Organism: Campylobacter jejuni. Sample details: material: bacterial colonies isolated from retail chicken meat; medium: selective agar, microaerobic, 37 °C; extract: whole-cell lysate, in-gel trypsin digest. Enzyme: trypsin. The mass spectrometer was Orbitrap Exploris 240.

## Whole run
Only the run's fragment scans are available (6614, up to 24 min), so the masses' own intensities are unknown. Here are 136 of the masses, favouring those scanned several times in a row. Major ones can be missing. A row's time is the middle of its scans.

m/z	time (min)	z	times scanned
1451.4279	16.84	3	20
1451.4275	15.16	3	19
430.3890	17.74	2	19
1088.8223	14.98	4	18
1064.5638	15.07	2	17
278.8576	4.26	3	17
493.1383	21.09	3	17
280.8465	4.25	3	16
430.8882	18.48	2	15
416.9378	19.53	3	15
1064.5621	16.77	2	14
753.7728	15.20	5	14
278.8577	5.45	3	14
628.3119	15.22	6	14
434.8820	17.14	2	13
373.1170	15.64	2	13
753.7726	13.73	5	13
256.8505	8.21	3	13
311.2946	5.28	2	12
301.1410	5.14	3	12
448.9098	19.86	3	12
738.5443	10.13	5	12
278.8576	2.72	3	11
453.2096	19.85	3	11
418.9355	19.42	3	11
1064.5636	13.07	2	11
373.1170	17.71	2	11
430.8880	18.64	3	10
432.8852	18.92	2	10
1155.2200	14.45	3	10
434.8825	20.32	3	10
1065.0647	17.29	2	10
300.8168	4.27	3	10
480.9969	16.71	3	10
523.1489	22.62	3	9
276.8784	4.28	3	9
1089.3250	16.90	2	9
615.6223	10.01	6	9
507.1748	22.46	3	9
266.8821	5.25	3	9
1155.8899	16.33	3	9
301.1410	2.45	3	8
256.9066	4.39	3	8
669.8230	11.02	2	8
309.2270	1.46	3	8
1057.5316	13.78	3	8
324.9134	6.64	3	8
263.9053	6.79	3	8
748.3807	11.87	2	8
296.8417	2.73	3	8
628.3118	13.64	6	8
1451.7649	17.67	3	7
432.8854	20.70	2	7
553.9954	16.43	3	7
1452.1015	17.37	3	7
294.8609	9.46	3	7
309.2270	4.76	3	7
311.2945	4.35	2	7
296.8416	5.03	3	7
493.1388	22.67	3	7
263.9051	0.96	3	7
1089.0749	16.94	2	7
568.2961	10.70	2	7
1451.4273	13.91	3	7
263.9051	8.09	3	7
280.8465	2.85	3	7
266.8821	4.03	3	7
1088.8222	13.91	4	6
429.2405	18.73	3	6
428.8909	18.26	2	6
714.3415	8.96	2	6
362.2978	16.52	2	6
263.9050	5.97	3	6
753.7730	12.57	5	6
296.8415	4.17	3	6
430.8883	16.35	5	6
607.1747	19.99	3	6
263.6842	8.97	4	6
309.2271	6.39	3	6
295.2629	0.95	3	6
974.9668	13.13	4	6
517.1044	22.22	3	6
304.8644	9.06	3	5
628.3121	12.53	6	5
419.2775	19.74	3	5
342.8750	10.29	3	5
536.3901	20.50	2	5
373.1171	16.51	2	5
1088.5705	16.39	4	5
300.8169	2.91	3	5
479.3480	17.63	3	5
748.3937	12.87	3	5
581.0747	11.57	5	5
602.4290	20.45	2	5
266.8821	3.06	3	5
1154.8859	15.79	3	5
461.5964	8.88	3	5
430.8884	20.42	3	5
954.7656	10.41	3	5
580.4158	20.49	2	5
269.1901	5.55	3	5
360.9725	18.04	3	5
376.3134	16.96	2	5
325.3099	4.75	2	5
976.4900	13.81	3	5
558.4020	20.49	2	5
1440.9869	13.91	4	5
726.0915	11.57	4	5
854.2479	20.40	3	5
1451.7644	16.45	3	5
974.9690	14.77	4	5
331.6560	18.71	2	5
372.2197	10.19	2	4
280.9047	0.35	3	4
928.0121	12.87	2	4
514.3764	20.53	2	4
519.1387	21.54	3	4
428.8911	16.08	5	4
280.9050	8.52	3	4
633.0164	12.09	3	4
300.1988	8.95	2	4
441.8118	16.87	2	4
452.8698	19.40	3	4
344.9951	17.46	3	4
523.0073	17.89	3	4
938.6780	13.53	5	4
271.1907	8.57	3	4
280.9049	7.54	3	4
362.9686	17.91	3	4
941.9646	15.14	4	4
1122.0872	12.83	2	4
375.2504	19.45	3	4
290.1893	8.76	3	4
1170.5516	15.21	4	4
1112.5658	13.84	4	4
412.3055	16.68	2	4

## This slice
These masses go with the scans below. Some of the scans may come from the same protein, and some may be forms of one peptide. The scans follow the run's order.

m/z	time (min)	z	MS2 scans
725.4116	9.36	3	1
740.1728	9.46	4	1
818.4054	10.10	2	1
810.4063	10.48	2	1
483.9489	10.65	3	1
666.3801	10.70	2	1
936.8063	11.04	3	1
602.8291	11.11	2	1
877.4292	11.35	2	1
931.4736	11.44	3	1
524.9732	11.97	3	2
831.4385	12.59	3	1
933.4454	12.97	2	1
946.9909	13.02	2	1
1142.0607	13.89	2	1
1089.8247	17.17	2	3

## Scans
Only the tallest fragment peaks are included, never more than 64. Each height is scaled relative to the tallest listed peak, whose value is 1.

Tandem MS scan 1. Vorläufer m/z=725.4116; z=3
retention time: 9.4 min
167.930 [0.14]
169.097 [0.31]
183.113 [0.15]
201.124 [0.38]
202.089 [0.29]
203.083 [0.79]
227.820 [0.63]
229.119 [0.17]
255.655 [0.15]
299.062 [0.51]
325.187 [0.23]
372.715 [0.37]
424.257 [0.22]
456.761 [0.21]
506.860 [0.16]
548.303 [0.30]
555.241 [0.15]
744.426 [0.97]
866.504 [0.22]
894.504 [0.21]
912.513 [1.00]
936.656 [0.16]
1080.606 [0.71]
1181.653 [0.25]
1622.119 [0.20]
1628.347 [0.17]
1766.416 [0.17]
Top hit: EVVNKPQVVTPAPAPVVSQSK (highly likely, 90%)
Peak assignments: 169.097: internal-PA; 201.124: a2; 229.119: b2; 325.187: b6-H2O^2; 372.715: y7^2; 424.257: internal-PQVV; 456.761: y9^2; 548.303: y5; 744.426: y7; 866.504: a8; 894.504: b8; 912.513: y9; 1080.606: y11; 1181.653: y12

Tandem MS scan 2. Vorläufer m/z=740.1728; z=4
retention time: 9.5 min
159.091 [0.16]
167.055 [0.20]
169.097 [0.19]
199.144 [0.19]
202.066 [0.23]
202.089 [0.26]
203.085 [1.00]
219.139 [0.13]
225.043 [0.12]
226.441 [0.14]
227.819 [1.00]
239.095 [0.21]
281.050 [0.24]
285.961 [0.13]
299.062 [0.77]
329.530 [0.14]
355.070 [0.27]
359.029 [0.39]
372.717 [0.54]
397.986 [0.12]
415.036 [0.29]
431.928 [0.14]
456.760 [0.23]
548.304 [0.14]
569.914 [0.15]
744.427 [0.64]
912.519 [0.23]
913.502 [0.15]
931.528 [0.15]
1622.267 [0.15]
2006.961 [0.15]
Compared with scan 1, this peptide measures about 783.45 Da heavier. Shared peaks include scan 1's y5, y7, y7^2, y9 and y9^2.
Top hit: VVVEQTKEVVNKPQVVTPAPAPVVSQSK (about even, 60%) / other (about even, 40%)
Peak assignments: 199.144: b2; 372.717: y7^2; 456.760: y9^2; 548.304: y5; 744.427: y7; 912.519: y9; 913.502: b8

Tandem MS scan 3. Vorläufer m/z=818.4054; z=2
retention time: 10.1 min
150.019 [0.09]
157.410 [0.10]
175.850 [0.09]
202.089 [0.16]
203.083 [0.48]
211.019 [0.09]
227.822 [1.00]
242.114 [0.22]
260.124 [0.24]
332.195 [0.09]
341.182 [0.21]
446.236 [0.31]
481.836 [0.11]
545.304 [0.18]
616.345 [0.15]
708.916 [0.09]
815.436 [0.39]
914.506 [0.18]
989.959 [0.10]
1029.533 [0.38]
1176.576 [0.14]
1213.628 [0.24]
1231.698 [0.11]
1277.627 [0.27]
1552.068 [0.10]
Top hit: TGTVTM(ox)DVAQAVNNAK (almost certain, 99%)
Peak assignments: 242.114: b3-H2O; 260.124: b3; 332.195: y3; 341.182: b4-H2O; 446.236: y4; 545.304: y5; 616.345: y6; 815.436: y8; 914.506: y9; 1029.533: y10; 1176.576: y11; 1277.627: y12

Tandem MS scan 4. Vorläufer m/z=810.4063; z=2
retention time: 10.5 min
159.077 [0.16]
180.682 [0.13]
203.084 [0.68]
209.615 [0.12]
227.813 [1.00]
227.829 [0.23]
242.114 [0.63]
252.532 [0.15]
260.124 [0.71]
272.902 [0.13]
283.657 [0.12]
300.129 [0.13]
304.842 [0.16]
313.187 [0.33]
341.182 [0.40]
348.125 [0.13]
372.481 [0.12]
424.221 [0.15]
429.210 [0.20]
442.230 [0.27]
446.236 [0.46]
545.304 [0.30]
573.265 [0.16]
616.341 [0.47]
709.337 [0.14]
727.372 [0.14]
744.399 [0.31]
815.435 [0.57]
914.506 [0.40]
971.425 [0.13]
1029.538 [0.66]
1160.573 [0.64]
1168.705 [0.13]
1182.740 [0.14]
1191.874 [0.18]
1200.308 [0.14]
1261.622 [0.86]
Relative to scan 3, the neutral mass is about 16.00 Da lighter. The peaks in common include scan 3's b3, y4, y5, y6, y8, y9 and y10. Shifted by that mass: that scan's y11 to 1160.573, y12 to 1261.622.
Top hit: TGTVTMDVAQAVNNAK (almost certain, 99%)
Peak assignments: 159.077: b2; 242.114: b3-H2O; 260.124: b3; 300.129: internal-NNA; 341.182: b4-H2O; 348.125: internal-TMD; 429.210: y4-NH3; 442.230: b5-H2O; 446.236: y4; 545.304: y5; 573.265: b6-H2O; 616.341: y6; 727.372: y7-NH3; 744.399: y7; 815.435: y8; 914.506: y9; 1029.538: y10; 1160.573: y11; 1261.622: y12

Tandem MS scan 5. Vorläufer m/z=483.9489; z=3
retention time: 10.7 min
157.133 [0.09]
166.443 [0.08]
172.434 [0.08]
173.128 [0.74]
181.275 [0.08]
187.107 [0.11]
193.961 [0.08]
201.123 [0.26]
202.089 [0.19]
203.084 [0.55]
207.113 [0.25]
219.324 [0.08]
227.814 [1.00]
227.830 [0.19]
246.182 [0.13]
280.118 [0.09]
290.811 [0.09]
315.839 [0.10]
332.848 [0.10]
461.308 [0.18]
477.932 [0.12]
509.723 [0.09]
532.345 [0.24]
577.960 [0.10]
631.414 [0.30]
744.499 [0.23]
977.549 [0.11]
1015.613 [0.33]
Top hit: YATVGDVIVASVKK (highly likely, 90%)
Peak assignments: 207.113: a2; 461.308: y4; 532.345: y5; 631.414: y6; 744.499: y7; 1015.613: y10

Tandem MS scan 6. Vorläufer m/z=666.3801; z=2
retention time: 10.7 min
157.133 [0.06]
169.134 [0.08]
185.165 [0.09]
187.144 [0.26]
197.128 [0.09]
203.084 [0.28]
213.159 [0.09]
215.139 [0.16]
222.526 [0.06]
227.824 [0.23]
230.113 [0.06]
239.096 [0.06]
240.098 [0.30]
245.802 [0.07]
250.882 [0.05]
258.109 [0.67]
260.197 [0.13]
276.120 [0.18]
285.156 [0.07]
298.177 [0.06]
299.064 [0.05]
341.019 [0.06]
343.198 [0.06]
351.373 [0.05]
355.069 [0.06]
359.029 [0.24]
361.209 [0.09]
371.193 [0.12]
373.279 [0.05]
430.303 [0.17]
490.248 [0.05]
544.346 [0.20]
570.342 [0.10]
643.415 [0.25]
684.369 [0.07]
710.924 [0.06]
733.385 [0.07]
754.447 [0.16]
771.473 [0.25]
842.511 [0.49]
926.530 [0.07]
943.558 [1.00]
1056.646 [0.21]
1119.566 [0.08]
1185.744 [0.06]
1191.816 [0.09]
Top hit: SSTITAQVNGLIK (almost certain, 99%)
Peak assignments: 187.144: internal-TI-CO; 197.128: internal-TI-H2O; 215.139: internal-TI; 258.109: b3-H2O; 260.197: y2; 276.120: b3; 285.156: internal-NGL; 371.193: b4-H2O; 373.279: y3; 430.303: y4; 490.248: b5; 544.346: y5; 570.342: y11-H2O^2; 643.415: y6; 754.447: y7-NH3; 771.473: y7; 842.511: y8; 926.530: y9-NH3; 943.558: y9; 1056.646: y10

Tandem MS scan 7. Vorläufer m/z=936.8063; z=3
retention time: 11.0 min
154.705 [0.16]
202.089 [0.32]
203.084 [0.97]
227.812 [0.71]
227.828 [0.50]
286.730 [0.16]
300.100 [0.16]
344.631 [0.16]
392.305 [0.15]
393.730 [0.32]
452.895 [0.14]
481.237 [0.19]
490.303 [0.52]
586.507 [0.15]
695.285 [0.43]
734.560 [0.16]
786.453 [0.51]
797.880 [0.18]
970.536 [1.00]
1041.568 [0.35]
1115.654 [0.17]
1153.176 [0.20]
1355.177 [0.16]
Top hit: SNKPSINSPM(ox)VGTFYQAPSPGAAPFVK (about even, 60%) / other (about even, 40%)
Peak assignments: 393.730: y8^2; 490.303: y4; 786.453: y8; 970.536: y10; 1041.568: y11

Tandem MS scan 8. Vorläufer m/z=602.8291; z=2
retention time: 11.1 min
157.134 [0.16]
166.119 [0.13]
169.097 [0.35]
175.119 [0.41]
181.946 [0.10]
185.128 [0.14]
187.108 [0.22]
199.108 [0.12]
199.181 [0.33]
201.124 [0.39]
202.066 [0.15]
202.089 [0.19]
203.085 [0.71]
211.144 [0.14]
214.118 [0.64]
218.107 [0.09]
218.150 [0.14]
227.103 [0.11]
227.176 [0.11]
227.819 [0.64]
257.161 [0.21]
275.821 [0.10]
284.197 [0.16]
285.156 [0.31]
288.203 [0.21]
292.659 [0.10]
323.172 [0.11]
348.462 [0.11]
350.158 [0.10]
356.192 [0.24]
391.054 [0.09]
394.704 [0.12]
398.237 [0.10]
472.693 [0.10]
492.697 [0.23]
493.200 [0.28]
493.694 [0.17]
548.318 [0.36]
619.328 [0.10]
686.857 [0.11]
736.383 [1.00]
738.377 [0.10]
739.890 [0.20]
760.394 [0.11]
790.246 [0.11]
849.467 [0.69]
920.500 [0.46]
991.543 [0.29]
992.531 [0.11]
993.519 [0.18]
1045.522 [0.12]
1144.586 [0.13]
Top hit: AAAAALGMPLYR (almost certain, 99%)
Peak assignments: 175.119: y1; 214.118: b3; 257.161: a4; 285.156: b4; 356.192: b5; 548.318: y4; 736.383: y6; 849.467: y7; 920.500: y8; 991.543: y9

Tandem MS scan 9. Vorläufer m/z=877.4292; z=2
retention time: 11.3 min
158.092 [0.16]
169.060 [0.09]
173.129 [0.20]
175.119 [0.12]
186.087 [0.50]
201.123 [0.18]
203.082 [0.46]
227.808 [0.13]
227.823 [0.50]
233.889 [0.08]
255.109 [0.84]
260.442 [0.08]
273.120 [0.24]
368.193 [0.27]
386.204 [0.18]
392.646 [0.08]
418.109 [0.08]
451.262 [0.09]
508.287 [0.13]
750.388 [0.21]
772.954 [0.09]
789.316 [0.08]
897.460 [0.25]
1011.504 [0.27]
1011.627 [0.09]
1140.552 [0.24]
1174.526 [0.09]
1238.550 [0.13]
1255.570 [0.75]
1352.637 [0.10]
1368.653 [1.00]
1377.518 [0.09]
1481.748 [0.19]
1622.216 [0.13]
Top hit: NASIIDENFNQGLYR (almost certain, 99%)
Peak assignments: 158.092: a2; 169.060: b2-NH3; 173.129: internal-SI-CO; 175.119: y1; 186.087: b2; 201.123: internal-SI; 255.109: b3-H2O; 273.120: b3; 368.193: b4-H2O; 386.204: b4; 451.262: y3; 508.287: y4; 750.388: y6; 897.460: y7; 1011.504: y8; 1140.552: y9; 1238.550: y10-NH3; 1255.570: y10; 1368.653: y11; 1481.748: y12

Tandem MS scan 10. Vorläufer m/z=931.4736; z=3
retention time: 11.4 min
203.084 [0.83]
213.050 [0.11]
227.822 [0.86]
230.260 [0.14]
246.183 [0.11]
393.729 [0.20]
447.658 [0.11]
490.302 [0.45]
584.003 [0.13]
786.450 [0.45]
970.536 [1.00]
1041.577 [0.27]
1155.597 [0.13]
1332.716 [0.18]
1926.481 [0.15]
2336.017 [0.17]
Top hit: SNKPSINSPMVGTFYQAPSPGAAPFVK (about even, 60%) / ANKPSINSPM(ox)VGTFYQAPSPGAAPFVK (less likely, 25%)
Another sequence also explains some of the peaks.
Peak assignments, assuming the first: 246.183: y2; 393.729: y8^2; 490.302: y4; 786.450: y8; 970.536: y10; 1041.577: y11; 1155.597: b11; 1332.716: y13

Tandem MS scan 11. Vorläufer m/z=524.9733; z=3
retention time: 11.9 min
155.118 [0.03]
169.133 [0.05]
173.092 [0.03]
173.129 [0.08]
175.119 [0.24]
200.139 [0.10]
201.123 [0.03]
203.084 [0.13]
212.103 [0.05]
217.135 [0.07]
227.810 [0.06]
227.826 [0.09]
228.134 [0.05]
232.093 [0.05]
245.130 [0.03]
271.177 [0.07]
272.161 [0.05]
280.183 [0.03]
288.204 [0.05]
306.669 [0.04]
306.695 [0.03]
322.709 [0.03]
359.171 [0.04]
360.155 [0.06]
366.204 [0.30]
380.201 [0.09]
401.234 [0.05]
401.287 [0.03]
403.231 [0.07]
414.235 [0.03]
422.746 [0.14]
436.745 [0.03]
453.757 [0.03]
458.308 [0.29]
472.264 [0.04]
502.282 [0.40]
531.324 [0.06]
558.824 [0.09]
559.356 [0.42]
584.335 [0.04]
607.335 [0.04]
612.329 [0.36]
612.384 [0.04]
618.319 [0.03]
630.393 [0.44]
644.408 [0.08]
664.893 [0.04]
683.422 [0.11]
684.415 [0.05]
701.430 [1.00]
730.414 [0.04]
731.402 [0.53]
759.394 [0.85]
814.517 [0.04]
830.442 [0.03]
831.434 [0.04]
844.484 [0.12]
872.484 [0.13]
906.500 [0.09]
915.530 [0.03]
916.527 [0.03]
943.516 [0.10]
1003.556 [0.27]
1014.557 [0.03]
Top hit: LMRPNFIAATGLLR (almost certain, 99%)
Peak assignments: 173.092: internal-AT; 175.119: y1; 201.123: b3^2; 212.103: internal-PN; 217.135: a2; 245.130: b2; 271.177: y2-NH3; 272.161: internal-TGL; 280.183: y5^2; 288.204: y2; 306.669: b5^2; 306.695: y6-H2O^2; 359.171: internal-PNF; 380.201: b6^2; 401.234: b3; 401.287: y3; 403.231: internal-FIAA; 436.745: b7^2; 458.308: y4; 472.264: b8^2; 559.356: y5; 584.335: a5; 612.329: b5; 612.384: y6-H2O; 630.393: y6; 664.893: y12^2; 683.422: y7-H2O; 684.415: y7-NH3; 701.430: y7; 730.414: y13^2; 731.402: a6; 759.394: b6; 814.517: y8; 844.484: a7; 872.484: b7; 915.530: a8; 943.516: b8; 1014.557: b9

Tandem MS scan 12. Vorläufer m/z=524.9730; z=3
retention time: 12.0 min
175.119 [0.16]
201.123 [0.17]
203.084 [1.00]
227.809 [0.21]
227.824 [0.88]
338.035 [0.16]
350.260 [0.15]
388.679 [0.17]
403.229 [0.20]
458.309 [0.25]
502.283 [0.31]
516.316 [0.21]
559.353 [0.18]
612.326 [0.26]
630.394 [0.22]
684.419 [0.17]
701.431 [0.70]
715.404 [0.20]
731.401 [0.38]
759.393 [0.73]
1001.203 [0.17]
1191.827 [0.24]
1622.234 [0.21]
Same precursor as scan 11 and at about the same time. Recurring here: that scan's b3^2, b5, b6, y1, y4, y5, y6 and y7.
Top hit: LMRPNFIAATGLLR (almost certain, 99%)
Peak assignments: 175.119: y1; 201.123: b3^2; 458.309: y4; 559.353: y5; 612.326: b5; 630.394: y6; 701.431: y7; 731.401: a6; 759.393: b6

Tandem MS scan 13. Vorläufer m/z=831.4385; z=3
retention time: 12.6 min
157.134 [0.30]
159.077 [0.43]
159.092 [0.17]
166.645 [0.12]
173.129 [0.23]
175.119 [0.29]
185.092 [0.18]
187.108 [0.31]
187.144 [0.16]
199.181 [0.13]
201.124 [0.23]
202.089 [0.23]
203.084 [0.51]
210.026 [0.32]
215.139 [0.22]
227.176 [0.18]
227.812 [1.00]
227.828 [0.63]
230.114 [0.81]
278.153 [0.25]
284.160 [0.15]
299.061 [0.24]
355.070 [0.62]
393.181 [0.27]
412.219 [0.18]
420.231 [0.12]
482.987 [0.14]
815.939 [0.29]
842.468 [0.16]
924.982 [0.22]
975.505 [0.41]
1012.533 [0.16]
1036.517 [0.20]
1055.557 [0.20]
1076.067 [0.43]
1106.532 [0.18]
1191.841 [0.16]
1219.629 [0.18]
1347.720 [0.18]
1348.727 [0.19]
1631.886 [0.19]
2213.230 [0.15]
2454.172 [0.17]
Top hit: SAALSLTMSPSVKLETQELLDMK (highly likely, 90%)
Peak assignments: 159.077: b2; 230.114: b3; 278.153: y2; 284.160: internal-PSV; 393.181: y3; 412.219: b5-H2O; 815.939: y14^2; 924.982: y16^2; 975.505: y17^2; 1106.532: y9; 1219.629: y10; 1347.720: y11; 1348.727: y11 M+1

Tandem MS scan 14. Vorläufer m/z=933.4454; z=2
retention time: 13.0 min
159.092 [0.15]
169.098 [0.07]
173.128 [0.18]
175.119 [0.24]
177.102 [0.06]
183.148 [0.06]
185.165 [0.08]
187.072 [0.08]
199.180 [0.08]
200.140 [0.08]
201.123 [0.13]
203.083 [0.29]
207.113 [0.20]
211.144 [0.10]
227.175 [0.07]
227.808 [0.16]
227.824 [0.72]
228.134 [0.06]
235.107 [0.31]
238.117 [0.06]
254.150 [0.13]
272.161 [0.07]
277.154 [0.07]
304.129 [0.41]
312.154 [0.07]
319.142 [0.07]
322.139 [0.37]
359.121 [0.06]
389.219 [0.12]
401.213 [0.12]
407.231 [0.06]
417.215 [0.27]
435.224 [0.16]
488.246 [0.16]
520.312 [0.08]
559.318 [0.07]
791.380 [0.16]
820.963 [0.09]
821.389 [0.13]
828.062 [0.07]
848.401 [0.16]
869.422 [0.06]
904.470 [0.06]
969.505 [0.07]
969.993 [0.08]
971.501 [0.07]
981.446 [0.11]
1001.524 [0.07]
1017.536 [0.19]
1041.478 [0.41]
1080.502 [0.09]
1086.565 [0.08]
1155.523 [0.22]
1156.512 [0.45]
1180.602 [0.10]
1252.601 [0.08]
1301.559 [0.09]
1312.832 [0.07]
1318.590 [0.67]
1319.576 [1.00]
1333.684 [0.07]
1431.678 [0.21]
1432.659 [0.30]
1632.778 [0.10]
Top hit: YASLIYNGYWFSPER (almost certain, 99%)
Peak assignments: 159.092: W immonium; 175.119: y1; 207.113: a2; 235.107: b2; 254.150: internal-ASL-H2O; 272.161: internal-ASL; 304.129: b3-H2O; 322.139: b3; 401.213: y3; 407.231: a4; 417.215: b4-H2O; 435.224: b4; 488.246: y4; 821.389: y6; 1041.478: y8; 1155.523: y9; 1301.559: y10-NH3; 1318.590: y10; 1431.678: y11

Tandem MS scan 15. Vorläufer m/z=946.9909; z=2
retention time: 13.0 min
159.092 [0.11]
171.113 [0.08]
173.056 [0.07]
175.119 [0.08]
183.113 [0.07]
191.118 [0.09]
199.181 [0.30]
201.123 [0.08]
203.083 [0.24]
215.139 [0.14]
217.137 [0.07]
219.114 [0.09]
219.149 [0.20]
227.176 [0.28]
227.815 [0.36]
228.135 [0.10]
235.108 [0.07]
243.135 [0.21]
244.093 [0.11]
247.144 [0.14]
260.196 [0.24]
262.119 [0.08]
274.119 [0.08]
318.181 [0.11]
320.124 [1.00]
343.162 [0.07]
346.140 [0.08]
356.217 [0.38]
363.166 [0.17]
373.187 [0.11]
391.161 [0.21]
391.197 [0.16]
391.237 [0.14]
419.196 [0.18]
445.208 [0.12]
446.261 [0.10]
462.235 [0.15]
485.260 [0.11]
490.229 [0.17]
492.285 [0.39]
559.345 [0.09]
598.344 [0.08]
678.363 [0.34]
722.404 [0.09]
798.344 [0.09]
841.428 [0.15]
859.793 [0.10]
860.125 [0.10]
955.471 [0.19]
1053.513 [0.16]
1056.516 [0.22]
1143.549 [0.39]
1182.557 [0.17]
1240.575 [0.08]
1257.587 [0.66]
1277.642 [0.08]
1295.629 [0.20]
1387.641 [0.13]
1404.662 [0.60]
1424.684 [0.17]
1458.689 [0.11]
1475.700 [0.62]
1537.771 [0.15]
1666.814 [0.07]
Top hit: LLEIELESDEYLGEKL (almost certain, 99%)
Peak assignments: 199.181: a2; 227.176: b2; 260.196: y2; 356.217: b3; 446.261: y4; 485.260: internal-LEIE; 559.345: y5; 598.344: b5; 722.404: y6; 1053.513: y9; 1182.557: y10; 1277.642: y11-H2O; 1295.629: y11; 1424.684: y12; 1537.771: y13; 1666.814: y14

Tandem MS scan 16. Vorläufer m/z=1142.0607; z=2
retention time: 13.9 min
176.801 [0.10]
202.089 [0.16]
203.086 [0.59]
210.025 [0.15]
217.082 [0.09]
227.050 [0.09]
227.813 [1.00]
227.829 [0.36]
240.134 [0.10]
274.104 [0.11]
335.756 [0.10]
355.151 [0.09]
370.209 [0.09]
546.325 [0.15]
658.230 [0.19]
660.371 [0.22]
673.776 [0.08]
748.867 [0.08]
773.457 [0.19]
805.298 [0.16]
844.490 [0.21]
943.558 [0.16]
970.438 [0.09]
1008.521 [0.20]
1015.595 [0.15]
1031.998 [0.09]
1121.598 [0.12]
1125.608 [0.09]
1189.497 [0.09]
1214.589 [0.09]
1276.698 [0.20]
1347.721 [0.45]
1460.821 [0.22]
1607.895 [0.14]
Top hit: SGESEDAFIADFAVALNTGQIK (highly likely, 90%)
Peak assignments: 274.104: b3; 546.325: y5; 658.230: b7-H2O; 660.371: y6; 773.457: y7; 805.298: b8-H2O; 844.490: y8; 943.558: y9; 1276.698: y12; 1347.721: y13; 1460.821: y14; 1607.895: y15

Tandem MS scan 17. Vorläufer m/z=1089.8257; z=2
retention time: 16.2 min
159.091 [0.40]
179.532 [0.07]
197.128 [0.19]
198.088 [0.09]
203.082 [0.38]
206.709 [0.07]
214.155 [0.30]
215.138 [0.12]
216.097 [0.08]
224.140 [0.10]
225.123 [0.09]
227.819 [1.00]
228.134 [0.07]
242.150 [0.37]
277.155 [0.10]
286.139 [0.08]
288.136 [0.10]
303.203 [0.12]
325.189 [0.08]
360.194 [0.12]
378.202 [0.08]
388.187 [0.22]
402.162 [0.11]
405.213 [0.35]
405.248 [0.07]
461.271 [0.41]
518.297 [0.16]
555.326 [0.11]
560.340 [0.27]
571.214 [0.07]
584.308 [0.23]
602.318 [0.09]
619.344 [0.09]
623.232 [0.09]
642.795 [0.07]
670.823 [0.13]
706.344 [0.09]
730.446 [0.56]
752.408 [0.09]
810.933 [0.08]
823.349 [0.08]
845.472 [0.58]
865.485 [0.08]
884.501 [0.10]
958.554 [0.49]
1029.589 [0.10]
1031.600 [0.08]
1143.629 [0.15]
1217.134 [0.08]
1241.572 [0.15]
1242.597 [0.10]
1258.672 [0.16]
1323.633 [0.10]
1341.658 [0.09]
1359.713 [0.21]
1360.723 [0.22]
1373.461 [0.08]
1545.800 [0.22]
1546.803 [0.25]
Top hit: no peptide assigned

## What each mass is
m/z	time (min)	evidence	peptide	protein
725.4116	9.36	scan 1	EVVNKPQVVTPAPAPVVSQSK	OmpA family protein (A0A5C4YBT9)
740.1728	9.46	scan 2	VVVEQTKEVVNKPQVVTPAPAPVVSQSK (uncertain)	OmpA family protein (A0A5C4YBT9), if the peptide is right
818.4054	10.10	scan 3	TGTVTM(ox)DVAQAVNNAK	rplA
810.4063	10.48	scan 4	TGTVTMDVAQAVNNAK	rplA
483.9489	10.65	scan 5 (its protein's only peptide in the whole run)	YATVGDVIVASVKK	rplN (rests on one peptide)
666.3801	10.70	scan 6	SSTITAQVNGLIK	flgP
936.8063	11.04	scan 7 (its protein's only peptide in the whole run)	SNKPSINSPM(ox)VGTFYQAPSPGAAPFVK (uncertain)	Biotin carboxyl carrier protein of acetyl-CoA carboxylase (A0A6V8GAJ5), if the peptide is right (rests on one peptide)
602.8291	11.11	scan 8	AAAAALGMPLYR	eno
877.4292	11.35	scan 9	NASIIDENFNQGLYR	flgP
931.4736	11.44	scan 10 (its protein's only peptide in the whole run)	SNKPSINSPMVGTFYQAPSPGAAPFVK (uncertain)	Biotin carboxyl carrier protein of acetyl-CoA carboxylase (A0A6V8GAJ5), if the peptide is right (rests on one peptide)
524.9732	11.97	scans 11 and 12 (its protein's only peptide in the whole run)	LMRPNFIAATGLLR	frdB (rests on one peptide)
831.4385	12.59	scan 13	SAALSLTMSPSVKLETQELLDMK	rplA
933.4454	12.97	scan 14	YASLIYNGYWFSPER	argG
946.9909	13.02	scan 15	LLEIELESDEYLGEKL	eno
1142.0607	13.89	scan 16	SGESEDAFIADFAVALNTGQIK	eno
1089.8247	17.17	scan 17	unknown	-

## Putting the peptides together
- Scans 3, 4 and 13: 2 peptides of Large ribosomal subunit protein uL1 (rplA, A0A698FGY7). These scans cover residues 142-157 and 211-233 of its 233 residues.
- Scans 6 and 9: 2 peptides of Flagellar assembly lipoprotein FlgP (flgP, A0A6F9MUR0). These scans cover residues 128-155 of its 173 residues.
- Scans 8, 15 and 16: 3 peptides of Enolase (eno, Q5HSC1). These scans cover residues 120-131, 362-383 and 399-414 of its 414 residues.